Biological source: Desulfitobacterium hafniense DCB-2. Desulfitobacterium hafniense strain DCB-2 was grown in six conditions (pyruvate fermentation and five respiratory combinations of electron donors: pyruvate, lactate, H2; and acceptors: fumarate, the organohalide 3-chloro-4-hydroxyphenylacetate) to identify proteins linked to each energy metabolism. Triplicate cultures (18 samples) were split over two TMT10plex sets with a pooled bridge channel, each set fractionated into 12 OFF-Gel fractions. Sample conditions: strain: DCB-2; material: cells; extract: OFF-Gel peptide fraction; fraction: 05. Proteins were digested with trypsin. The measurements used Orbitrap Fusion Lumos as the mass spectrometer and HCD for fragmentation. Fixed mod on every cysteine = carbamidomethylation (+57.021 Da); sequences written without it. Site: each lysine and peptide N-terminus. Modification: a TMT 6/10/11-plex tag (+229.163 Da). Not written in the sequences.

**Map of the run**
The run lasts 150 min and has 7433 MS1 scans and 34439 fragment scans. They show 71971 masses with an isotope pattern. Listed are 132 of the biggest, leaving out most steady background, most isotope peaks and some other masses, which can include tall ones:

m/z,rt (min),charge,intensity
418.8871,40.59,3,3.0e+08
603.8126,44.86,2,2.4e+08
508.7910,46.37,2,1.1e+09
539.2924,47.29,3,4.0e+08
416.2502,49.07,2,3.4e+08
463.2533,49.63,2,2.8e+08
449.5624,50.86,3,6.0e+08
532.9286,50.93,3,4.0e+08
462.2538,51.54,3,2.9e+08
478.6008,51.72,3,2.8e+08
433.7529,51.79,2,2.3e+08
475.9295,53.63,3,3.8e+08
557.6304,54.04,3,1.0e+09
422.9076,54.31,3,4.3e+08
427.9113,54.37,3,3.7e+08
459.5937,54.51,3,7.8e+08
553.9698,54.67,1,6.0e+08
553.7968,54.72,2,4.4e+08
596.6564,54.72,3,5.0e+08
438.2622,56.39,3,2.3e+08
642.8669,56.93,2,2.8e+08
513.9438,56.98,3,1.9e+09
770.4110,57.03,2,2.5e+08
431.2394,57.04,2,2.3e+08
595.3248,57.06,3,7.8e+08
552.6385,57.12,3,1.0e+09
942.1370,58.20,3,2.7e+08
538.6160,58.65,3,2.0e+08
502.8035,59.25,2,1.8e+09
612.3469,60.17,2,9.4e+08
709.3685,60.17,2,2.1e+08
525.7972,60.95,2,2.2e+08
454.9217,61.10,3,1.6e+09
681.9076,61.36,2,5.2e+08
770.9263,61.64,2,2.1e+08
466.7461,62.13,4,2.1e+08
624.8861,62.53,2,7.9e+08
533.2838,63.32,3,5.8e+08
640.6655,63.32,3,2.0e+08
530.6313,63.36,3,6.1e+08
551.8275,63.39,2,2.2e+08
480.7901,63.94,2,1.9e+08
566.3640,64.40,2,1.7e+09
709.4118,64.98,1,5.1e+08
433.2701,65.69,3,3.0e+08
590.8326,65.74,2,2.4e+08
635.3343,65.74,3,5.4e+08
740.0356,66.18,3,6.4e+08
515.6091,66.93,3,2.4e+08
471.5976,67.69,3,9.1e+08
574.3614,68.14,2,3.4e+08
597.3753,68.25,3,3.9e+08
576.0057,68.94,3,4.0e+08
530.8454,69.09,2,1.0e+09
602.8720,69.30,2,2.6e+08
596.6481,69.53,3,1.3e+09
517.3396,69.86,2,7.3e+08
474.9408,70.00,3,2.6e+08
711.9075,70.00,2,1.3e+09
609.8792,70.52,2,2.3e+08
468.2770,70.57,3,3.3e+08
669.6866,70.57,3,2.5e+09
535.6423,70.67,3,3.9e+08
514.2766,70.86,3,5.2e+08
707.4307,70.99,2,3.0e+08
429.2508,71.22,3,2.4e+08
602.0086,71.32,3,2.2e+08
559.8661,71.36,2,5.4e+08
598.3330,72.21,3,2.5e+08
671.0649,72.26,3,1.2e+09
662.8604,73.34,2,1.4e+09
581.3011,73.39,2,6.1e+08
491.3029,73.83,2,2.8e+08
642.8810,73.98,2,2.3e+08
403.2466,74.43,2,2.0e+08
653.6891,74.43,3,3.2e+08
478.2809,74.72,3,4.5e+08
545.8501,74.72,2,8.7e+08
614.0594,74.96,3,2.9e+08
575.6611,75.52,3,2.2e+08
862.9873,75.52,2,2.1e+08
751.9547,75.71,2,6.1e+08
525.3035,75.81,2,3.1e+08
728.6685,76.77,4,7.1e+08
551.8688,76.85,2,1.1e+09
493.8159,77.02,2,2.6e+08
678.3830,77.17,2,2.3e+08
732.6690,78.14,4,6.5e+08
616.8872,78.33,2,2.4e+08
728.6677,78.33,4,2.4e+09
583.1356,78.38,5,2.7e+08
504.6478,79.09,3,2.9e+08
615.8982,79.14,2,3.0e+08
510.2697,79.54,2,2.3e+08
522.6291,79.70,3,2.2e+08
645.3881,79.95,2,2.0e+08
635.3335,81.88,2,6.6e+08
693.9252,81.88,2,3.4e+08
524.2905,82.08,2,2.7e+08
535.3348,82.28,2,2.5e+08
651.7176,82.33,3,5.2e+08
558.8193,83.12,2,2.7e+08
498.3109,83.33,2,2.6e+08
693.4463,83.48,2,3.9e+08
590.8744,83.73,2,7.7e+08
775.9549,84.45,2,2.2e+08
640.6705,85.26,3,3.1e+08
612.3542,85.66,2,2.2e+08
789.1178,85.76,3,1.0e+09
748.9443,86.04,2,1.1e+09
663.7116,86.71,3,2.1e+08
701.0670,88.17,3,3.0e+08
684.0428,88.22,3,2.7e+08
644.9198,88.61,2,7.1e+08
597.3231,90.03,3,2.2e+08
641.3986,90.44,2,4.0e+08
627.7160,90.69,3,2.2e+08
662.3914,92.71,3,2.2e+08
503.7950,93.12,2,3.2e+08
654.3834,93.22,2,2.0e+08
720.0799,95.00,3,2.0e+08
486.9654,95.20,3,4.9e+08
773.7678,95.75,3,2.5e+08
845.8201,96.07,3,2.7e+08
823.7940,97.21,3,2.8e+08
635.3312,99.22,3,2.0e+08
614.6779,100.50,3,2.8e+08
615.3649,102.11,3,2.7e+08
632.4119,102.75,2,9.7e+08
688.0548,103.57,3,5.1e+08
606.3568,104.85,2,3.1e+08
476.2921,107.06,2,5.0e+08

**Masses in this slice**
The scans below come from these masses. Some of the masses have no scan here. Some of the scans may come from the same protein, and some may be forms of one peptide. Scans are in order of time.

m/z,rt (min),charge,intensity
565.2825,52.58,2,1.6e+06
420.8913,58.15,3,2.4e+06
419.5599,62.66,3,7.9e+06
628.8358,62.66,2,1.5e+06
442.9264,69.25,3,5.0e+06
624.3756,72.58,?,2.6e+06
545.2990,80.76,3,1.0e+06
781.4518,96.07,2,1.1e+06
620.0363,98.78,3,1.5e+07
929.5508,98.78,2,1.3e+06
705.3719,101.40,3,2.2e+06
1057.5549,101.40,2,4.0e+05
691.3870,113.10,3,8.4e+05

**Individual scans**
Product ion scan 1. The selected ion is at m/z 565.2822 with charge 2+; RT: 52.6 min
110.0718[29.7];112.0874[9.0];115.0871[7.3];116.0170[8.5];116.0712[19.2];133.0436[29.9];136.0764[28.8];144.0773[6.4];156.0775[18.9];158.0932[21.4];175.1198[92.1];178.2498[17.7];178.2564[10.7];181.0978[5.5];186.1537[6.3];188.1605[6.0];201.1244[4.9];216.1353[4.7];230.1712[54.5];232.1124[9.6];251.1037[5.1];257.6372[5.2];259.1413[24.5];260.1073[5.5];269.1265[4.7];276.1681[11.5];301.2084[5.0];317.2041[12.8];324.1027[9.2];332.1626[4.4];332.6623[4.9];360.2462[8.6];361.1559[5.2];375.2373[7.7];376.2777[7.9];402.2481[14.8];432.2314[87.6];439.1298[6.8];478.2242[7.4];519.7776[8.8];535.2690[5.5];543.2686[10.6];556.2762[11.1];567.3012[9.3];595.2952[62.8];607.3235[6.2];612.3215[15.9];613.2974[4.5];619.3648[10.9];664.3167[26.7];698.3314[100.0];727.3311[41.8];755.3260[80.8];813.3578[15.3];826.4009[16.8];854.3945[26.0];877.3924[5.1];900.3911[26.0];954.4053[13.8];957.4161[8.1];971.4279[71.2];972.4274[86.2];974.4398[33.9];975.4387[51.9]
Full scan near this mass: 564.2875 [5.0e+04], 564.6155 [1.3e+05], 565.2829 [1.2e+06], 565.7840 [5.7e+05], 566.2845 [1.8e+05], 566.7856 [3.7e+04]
Assigned peaks: 112.0874 immonium R-NH3, 133.0436 immonium C(cam), 136.0764 immonium Y, 158.0932 y1-NH3, 175.1198 y1, 201.1244 int. VT, 230.1712 cleaved tag, 232.1124 int. CV-CO, 259.1413 y2-NH3, 260.1073 int. CV, 276.1681 y2, 317.2041 b1, 324.1027 int. YC, 361.1559 int. CVT, 375.2373 y3, 432.2314 b2, 439.1298 int. DYC, 535.2690 y4, 556.2762 p-H2O++, 567.3012 a3, 595.2952 b3, 698.3314 y5, 727.3311 a4, 755.3260 b4, 813.3578 y6, 826.4009 a5, 854.3945 b5
Shortlist:
1) SDYCVTR, secure
From: Transcriptional regulator, BadM/Rrf2 family (Dhaf_3582, B8FQR2)

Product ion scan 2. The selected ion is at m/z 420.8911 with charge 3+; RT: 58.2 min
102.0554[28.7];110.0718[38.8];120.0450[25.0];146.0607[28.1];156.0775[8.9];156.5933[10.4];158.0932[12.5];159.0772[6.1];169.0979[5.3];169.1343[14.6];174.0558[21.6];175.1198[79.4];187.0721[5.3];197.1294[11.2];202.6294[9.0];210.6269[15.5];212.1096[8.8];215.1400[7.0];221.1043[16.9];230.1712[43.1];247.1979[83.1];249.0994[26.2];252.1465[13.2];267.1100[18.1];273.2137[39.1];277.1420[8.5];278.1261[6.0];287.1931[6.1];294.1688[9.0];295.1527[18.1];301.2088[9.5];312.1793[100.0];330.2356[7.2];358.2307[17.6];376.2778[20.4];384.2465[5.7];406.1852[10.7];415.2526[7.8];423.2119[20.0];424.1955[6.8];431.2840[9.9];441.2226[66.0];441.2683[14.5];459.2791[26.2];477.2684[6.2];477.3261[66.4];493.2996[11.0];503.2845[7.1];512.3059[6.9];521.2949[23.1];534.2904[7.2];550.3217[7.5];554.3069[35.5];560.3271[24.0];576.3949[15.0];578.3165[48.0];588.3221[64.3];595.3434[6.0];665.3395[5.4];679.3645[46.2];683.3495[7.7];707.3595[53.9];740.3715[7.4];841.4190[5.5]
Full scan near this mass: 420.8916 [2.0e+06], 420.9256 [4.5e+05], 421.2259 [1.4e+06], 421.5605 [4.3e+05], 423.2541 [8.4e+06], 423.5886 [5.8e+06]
Assigned peaks: 102.0554 immonium E, 110.0718 immonium H, 156.5933 y2++, 158.0932 y1-NH3, 159.0772 int. TG, 175.1198 y1, 187.0721 int. GE, 212.1096 y3-H2O++, 230.1712 cleaved tag, 249.0994 int. EH-H2O, 267.1100 int. EH, 294.1688 y2-H2O, 295.1527 y2-NH3, 312.1793 y2, 423.2119 y3-H2O, 424.1955 y3-NH3, 441.2226 y3, 493.2996 a2, 503.2845 b2-H2O, 521.2949 b2, 550.3217 a3, 554.3069 y4, 578.3165 b3, 665.3395 y5-H2O, 679.3645 a4, 683.3495 y5, 707.3595 b4, 740.3715 y6, 841.4190 y7
Shortlist:
1) W[+3.9949]TGEIEHR, probable
From: S-adenosylmethionine:tRNA ribosyltransferase-isomerase (queA, B8FQV3)

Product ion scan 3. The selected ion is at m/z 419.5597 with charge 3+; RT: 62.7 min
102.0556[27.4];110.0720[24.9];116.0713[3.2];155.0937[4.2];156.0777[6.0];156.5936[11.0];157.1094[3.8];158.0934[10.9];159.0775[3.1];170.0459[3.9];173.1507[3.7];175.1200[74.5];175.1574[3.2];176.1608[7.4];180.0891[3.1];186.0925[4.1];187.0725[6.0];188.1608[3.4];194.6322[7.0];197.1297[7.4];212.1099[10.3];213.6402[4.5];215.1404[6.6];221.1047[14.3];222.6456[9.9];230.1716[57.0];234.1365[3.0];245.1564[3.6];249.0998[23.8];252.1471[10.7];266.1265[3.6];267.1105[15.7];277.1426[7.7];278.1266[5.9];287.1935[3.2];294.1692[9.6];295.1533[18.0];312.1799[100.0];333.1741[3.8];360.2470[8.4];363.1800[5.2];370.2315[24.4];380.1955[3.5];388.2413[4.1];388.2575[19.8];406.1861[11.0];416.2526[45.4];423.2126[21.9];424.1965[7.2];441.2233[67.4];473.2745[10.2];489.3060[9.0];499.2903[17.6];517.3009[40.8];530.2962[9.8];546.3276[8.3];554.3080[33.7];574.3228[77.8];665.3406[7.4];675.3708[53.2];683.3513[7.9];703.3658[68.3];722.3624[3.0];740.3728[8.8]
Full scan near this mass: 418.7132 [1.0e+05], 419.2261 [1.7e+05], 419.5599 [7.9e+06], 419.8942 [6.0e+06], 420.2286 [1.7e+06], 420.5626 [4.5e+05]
Relative to scan 2, this peptide measures about 3.99 Da lighter. The peaks in common include that scan's y1, y2, y2++, y3, y4, y5 and y6. Moved by the same mass: that scan's b2 to 517.3009, b3 to 574.3228, b4 to 703.3658.
Assigned peaks: 102.0556 immonium E, 110.0720 immonium H, 156.5936 y2++, 157.1094 y1-H2O, 158.0934 y1-NH3, 159.0775 int. TG, 175.1200 y1, 187.0725 int. GE, 212.1099 y3-H2O++, 230.1716 cleaved tag, 249.0998 int. EH-H2O, 267.1105 int. EH, 294.1692 y2-H2O, 295.1533 y2-NH3, 312.1799 y2, 333.1741 y5-H2O++, 380.1955 int. IEH, 388.2575 a1, 416.2526 b1, 423.2126 y3-H2O, 424.1965 y3-NH3, 441.2233 y3, 489.3060 a2, 499.2903 b2-H2O, 517.3009 b2, 546.3276 a3, 554.3080 y4, 574.3228 b3, 665.3406 y5-H2O, 675.3708 a4, 683.3513 y5, 703.3658 b4, 722.3624 y6-H2O, 740.3728 y6
Shortlist:
1) WTGEIEHR, secure
From: S-adenosylmethionine:tRNA ribosyltransferase-isomerase (queA, B8FQV3)

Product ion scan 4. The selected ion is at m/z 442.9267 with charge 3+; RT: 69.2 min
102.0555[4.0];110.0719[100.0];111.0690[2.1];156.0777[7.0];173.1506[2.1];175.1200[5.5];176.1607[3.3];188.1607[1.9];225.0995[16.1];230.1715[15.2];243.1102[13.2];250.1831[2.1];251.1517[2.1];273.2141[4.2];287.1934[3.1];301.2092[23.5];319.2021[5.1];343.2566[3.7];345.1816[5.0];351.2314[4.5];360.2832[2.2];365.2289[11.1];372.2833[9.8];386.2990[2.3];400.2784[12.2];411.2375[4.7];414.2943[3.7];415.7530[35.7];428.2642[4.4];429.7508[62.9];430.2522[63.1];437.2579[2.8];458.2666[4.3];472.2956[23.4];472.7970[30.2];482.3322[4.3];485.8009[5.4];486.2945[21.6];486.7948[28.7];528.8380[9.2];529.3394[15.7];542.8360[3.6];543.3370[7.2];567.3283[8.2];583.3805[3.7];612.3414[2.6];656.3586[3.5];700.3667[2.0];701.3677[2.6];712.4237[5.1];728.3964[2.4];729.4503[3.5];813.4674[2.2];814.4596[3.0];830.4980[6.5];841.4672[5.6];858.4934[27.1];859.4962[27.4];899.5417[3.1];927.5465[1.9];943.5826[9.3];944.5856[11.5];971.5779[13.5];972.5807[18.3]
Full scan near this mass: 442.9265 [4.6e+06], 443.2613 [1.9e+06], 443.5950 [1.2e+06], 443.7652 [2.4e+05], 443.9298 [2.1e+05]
Assigned peaks: 102.0555 immonium E, 110.0719 immonium H, 225.0995 y2-H2O, 230.1715 cleaved tag, 243.1102 y2, 250.1831 b2++, 343.2566 b1, 365.2289 b4++, 429.7508 b5++, 430.2522 b5++ isotope, 482.3322 b2-NH3, 486.2945 b6++, 542.8360 b7++, 583.3805 b3-NH3, 712.4237 b4-NH3, 729.4503 b4, 830.4980 a5, 841.4672 b5-NH3, 858.4934 b5, 859.4962 b5 isotope, 943.5826 a6, 971.5779 b6
Shortlist:
1) IRTEELIHS, secure
From: 1-deoxy-D-xylulose 5-phosphate reductoisomerase (dxr, B8FR31)

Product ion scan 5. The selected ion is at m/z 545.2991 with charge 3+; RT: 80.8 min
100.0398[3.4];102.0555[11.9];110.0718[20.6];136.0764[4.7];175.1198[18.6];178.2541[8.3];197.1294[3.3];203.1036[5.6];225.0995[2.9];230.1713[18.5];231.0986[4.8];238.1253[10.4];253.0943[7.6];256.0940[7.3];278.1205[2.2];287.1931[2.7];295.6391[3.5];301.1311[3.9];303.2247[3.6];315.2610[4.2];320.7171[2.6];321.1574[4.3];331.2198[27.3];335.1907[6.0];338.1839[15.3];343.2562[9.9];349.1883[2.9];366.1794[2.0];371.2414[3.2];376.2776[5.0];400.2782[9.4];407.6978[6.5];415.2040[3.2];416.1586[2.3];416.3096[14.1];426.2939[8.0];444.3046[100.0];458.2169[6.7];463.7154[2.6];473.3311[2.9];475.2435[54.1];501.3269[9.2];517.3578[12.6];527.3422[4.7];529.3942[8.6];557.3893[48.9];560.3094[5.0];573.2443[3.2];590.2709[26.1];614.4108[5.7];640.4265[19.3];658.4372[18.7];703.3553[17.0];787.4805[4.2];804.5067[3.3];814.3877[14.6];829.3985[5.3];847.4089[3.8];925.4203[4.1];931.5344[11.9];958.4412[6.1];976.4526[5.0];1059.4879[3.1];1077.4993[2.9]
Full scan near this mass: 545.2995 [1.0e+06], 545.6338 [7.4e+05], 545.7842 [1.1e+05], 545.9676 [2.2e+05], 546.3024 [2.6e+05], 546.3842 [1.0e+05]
Assigned peaks: none made
Shortlist: none found

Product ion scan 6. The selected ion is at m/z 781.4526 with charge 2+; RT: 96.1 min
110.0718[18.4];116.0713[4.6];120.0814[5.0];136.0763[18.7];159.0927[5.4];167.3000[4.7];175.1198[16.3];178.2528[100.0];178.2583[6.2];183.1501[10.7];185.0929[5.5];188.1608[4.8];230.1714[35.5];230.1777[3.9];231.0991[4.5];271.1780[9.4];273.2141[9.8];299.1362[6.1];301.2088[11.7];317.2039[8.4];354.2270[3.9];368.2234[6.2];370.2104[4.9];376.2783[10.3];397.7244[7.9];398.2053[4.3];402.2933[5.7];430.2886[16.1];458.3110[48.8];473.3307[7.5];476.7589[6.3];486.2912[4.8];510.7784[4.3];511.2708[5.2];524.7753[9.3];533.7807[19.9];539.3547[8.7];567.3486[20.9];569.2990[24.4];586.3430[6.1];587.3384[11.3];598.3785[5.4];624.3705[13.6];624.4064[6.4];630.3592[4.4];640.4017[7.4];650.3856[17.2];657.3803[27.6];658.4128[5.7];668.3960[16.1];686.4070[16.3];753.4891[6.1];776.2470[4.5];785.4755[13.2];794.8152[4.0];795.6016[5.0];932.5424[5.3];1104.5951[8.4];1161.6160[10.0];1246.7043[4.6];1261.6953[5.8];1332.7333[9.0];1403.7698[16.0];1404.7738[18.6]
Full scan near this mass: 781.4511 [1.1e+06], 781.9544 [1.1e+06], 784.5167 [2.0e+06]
Assigned peaks: 120.0814 immonium F, 175.1198 y1, 230.1714 cleaved tag, 271.1780 y2-NH3, 273.2141 a1, 301.2088 b1, 458.3110 y4, 486.2912 b3, 587.3384 b4, 630.3592 y6, 658.4128 a5, 668.3960 b5-H2O, 686.4070 b5, 785.4755 b6, 932.5424 b7, 1104.5951 b9, 1161.6160 b10, 1261.6953 y12
Shortlist:
1) AGQTVVFGDGLLR, secure
From: S-adenosylmethionine:tRNA ribosyltransferase-isomerase (queA, B8FQV3)

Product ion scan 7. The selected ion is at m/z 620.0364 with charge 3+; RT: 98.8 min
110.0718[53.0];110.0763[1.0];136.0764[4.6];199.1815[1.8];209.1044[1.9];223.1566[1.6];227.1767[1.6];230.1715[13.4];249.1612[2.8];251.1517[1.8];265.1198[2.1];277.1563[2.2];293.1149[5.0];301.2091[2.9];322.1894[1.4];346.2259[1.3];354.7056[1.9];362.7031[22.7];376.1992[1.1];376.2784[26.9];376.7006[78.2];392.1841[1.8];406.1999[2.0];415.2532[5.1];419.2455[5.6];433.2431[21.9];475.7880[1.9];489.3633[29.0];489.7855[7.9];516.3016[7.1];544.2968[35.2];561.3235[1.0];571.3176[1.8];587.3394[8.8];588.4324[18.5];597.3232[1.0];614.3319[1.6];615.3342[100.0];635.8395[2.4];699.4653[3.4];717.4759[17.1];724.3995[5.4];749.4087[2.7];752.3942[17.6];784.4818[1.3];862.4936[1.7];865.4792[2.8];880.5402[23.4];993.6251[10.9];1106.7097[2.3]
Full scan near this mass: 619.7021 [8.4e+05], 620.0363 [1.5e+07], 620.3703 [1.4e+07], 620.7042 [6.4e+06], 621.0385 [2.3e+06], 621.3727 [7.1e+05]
Assigned peaks: 110.0718 immonium H, 136.0764 immonium Y, 199.1815 int. LL-CO, 209.1044 int. AH, 223.1566 int. HL-CO, 227.1767 int. LL, 230.1715 cleaved tag, 249.1612 int. LY-CO, 251.1517 int. HL, 265.1198 int. YE-CO, 277.1563 int. LY, 293.1149 int. YE, 301.2091 b1, 322.1894 int. AHL, 376.2784 y1, 376.7006 b5++, 392.1841 int. YEV, 406.1999 int. LYE, 415.2532 b2, 433.2431 b6++, 489.3633 y2, 489.7855 b7++, 516.3016 a3, 544.2968 b3, 571.3176 b8++, 587.3394 a4, 588.4324 y3, 597.3232 b4-H2O, 615.3342 b4, 635.8395 b9++, 699.4653 y4-H2O, 717.4759 y4, 724.3995 a5, 752.3942 b5, 865.4792 b6, 880.5402 y5, 993.6251 y6, 1106.7097 y7
Shortlist:
1) ANEAHLLYEVLK, secure
From: RQC P-site tRNA stabilizing factor (rqcP, B8FZC2)

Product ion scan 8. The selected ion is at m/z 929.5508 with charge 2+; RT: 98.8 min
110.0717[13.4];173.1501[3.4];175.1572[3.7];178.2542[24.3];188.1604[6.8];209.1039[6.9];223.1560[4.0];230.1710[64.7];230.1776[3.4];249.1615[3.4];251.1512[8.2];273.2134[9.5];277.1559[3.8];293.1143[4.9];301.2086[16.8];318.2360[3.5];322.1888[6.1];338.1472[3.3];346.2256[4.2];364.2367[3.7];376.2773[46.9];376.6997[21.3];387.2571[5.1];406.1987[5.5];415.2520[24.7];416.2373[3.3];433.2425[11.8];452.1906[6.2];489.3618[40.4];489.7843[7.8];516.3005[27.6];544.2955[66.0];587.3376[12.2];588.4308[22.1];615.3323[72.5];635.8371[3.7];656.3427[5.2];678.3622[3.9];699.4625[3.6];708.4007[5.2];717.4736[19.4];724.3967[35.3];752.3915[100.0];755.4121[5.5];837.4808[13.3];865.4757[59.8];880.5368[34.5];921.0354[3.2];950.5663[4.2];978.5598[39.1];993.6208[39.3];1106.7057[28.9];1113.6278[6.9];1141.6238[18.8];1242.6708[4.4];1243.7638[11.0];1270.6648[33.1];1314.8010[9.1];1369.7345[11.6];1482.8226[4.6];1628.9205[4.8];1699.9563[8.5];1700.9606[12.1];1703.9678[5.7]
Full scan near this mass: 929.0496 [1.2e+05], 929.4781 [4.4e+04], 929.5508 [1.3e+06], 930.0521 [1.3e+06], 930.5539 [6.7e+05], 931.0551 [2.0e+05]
The same neutral mass as scan 7, in a different charge state and at about the same time. The peaks in common include scan 7's b9++, y1, y2, y3, y4, y5, y6 and y7.
Assigned peaks: 110.0717 immonium H, 209.1039 int. AH, 223.1560 int. HL-CO, 230.1710 cleaved tag, 249.1615 int. LY-CO, 251.1512 int. HL, 273.2134 a1, 277.1559 int. LY, 293.1143 int. YE, 301.2086 b1, 322.1888 int. AHL, 338.1472 int. EAH, 364.2367 int. HLL, 376.2773 y1, 387.2571 a2, 406.1987 int. LYE, 415.2520 b2, 433.2425 b6++, 452.1906 int. NEAH, 489.3618 y2, 489.7843 b7++, 516.3005 a3, 544.2955 b3, 587.3376 a4, 588.4308 y3, 615.3323 b4, 635.8371 b9++, 699.4625 y4-H2O, 717.4736 y4, 724.3967 a5, 752.3915 b5, 837.4808 a6, 865.4757 b6, 880.5368 y5, 921.0354 p-NH3++, 950.5663 a7, 978.5598 b7, 993.6208 y6, 1106.7057 y7, 1113.6278 a8, 1141.6238 b8, 1242.6708 a9, 1243.7638 y8, 1270.6648 b9, 1314.8010 y9, 1369.7345 b10, 1482.8226 b11
Shortlist:
1) ANEAHLLYEVLK, secure
From: RQC P-site tRNA stabilizing factor (rqcP, B8FZC2)

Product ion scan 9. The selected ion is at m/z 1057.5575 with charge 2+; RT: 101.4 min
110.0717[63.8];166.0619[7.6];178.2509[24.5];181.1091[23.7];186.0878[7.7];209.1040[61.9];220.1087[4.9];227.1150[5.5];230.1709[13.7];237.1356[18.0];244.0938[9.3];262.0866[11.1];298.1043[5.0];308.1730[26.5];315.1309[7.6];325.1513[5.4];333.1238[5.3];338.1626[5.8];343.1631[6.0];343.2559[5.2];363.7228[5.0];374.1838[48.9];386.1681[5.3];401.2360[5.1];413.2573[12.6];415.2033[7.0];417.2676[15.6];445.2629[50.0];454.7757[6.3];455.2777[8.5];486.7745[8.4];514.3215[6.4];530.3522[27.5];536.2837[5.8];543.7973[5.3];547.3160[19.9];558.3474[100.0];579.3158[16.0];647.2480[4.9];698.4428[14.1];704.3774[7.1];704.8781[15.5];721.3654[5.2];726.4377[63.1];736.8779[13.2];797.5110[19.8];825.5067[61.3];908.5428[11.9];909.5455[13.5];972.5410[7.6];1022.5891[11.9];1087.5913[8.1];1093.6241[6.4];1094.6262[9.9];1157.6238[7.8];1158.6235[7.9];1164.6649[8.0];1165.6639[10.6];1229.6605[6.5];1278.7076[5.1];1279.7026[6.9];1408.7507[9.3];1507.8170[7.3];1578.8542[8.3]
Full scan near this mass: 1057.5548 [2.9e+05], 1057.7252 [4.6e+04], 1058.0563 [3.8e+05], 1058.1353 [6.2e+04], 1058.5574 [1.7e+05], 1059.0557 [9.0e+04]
Assigned peaks: 110.0717 immonium H, 181.1091 int. HA-CO, 186.0878 int. NA, 209.1040 int. HA, 230.1709 cleaved tag, 237.1356 int. VH, 244.0938 int. NE, 262.0866 int. M[+15.9949]N, 308.1730 int. AVH, 315.1309 int. ANE, 325.1513 int. NEV-H2O, 333.1238 int. M[+15.9949]NA, 343.1631 int. NEV, 374.1838 y3, 386.1681 int. AANE, 415.2033 int. PAVM[+15.9949], 417.2676 a3, 445.2629 b3, 530.3522 a4, 558.3474 b4, 698.4428 a6, 726.4377 b6, 797.5110 a7, 825.5067 b7, 908.5428 b8-CH4SO, 909.5455 b8-CH4SO isotope, 972.5410 b8, 1022.5891 b9-CH4SO, 1093.6241 b10-CH4SO, 1157.6238 b10, 1158.6235 b10 isotope, 1164.6649 b11-CH4SO, 1165.6639 b11-CH4SO isotope, 1278.7076 b12-CH4SO, 1279.7026 b12-CH4SO isotope
Shortlist:
1) GGTLPAVM[+15.9949]NAANEVAVHAF, favoured
From: 1-deoxy-D-xylulose 5-phosphate reductoisomerase (dxr, B8FR31), if the peptide is right

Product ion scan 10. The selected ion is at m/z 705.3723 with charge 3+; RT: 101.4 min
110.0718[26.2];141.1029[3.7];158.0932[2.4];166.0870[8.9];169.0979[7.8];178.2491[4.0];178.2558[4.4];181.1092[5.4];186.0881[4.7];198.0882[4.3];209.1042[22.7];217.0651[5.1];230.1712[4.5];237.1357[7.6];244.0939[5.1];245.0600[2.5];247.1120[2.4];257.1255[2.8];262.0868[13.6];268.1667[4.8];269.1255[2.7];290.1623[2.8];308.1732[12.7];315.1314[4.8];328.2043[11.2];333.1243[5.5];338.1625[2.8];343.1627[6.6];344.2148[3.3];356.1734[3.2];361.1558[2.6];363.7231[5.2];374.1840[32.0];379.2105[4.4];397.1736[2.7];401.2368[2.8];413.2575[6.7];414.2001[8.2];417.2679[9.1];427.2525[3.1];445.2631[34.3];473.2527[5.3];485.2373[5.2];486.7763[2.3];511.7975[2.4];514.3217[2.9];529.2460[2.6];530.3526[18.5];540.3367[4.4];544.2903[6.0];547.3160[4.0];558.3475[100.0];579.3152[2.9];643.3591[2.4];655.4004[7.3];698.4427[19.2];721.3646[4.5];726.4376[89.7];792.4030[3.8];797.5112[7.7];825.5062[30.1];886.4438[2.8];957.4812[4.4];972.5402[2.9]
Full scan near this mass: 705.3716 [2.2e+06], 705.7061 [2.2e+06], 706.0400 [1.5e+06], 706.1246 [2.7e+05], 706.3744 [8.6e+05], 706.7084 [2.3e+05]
Assigned peaks: 110.0718 immonium H, 141.1029 int. PA-CO, 158.0932 int. NA-CO, 166.0870 y1, 169.0979 int. PA, 181.1092 int. HA-CO, 186.0881 int. NA, 209.1042 int. HA, 230.1712 cleaved tag, 237.1357 int. VH, 244.0939 int. NE, 247.1120 int. VM[+15.9949], 257.1255 int. NAA, 262.0868 int. M[+15.9949]N, 268.1667 int. PAV, 308.1732 int. AVH, 315.1314 int. ANE, 333.1243 int. M[+15.9949]NA, 343.1627 int. NEV, 344.2148 b2, 356.1734 y3-H2O, 361.1558 int. VM[+15.9949]N, 374.1840 y3, 379.2105 int. AVHA, 414.2001 int. ANEV, 417.2679 a3, 427.2525 b3-H2O, 445.2631 b3, 473.2527 y4, 529.2460 int. PAVM[+15.9949]N, 530.3526 a4, 540.3367 b4-H2O, 544.2903 y5, 558.3475 b4, 643.3591 y6, 655.4004 b5, 698.4427 a6, 726.4376 b6, 797.5112 a7, 825.5062 b7, 886.4438 y8, 957.4812 y9, 972.5402 b8
Shortlist:
1) GGTLPAVM[+15.9949]NAANEVAVHAF, secure
From: 1-deoxy-D-xylulose 5-phosphate reductoisomerase (dxr, B8FR31)

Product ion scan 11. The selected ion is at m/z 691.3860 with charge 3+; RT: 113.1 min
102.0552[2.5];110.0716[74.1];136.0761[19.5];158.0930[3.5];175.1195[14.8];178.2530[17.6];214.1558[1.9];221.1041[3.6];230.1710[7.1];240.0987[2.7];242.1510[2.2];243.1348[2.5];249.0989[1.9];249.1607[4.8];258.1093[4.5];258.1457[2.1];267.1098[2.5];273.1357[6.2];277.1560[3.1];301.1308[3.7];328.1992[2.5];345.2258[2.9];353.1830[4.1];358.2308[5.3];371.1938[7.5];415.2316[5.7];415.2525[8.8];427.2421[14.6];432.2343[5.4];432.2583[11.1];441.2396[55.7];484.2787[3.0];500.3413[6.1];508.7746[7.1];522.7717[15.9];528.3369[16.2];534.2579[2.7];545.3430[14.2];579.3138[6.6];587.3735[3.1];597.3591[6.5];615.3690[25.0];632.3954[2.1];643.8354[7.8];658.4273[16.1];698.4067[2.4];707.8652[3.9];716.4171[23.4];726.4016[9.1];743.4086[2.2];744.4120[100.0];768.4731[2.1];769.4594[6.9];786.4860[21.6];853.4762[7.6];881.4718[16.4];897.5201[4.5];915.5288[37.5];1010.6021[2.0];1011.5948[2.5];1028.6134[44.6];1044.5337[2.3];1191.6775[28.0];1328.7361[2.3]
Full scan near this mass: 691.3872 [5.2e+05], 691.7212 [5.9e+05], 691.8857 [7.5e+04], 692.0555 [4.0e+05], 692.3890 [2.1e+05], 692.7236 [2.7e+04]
Assigned peaks: 102.0552 immonium E, 110.0716 immonium H, 136.0761 immonium Y, 158.0930 y1-NH3, 175.1195 y1, 214.1558 int. QL-CO, 230.1710 cleaved tag, 240.0987 int. EQ-H2O, 242.1510 int. QL, 243.1348 int. LE, 249.0989 int. EH-H2O, 249.1607 int. YL-CO, 258.1093 int. EQ, 258.1457 int. GLS, 267.1098 int. EH, 273.1357 int. HY-CO, 277.1560 int. YL, 301.1308 int. HY, 328.1992 y3-NH3, 345.2258 y3, 353.1830 int. LEQ-H2O, 358.2308 b1, 371.1938 int. LEQ, 415.2316 y4-NH3, 415.2525 b2, 432.2343 b6-H2O++, 432.2583 y4, 441.2396 b6++, 484.2787 int. LEQL, 500.3413 a3, 522.7717 b7++, 528.3369 b3, 534.2579 int. YLEQ, 545.3430 y5, 579.3138 b8++, 587.3735 a4, 597.3591 b4-H2O, 615.3690 b4, 643.8354 b9++, 658.4273 y6, 707.8652 b10++, 716.4171 a5, 726.4016 b5-H2O, 744.4120 b5, 768.4731 y7-H2O, 769.4594 y7-NH3, 786.4860 y7, 853.4762 a6, 881.4718 b6, 897.5201 y8-H2O, 915.5288 y8, 1010.6021 y9-H2O, 1011.5948 y9-NH3, 1028.6134 y9, 1044.5337 b7, 1191.6775 y10, 1328.7361 y11
Shortlist:
1) QGLSEHYLEQLISGLR, secure
From: Transcriptional regulator, BadM/Rrf2 family (Dhaf_3582, B8FQR2)

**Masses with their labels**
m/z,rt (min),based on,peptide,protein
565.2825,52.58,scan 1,SDYCVTR,"Transcriptional regulator, BadM/Rrf2 family (B8FQR2)"
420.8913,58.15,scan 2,W[+3.9949]TGEIEHR,queA
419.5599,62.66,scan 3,WTGEIEHR,queA
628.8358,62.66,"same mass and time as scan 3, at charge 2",WTGEIEHR,queA
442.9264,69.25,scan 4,IRTEELIHS,dxr
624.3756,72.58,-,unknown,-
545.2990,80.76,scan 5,unknown,-
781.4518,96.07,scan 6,AGQTVVFGDGLLR,queA
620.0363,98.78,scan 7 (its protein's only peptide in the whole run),ANEAHLLYEVLK,rqcP (rests on one peptide)
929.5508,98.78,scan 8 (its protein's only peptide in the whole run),ANEAHLLYEVLK,rqcP (rests on one peptide)
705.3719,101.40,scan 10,GGTLPAVM[+15.9949]NAANEVAVHAF,dxr
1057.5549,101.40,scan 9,GGTLPAVM[+15.9949]NAANEVAVHAF (uncertain),"dxr, if the peptide is right"
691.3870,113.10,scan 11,QGLSEHYLEQLISGLR,"Transcriptional regulator, BadM/Rrf2 family (B8FQR2)"

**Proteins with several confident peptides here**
- Scans 1 and 11: 2 peptides of Transcriptional regulator, BadM/Rrf2 family (Dhaf_3582, B8FQR2). These scans cover residues 35-50 and 104-110 of its 146 residues.
- Scans 2, 3 and 6: 2 peptides of S-adenosylmethionine:tRNA ribosyltransferase-isomerase (queA, B8FQV3). These scans cover residues 34-41 and 104-116 of its 341 residues.
- Scans 4 and 10: 2 peptides of 1-deoxy-D-xylulose 5-phosphate reductoisomerase (dxr, B8FR31). These scans cover residues 314-332 and 373-381 of its 381 residues. Scan 9 may belong here too.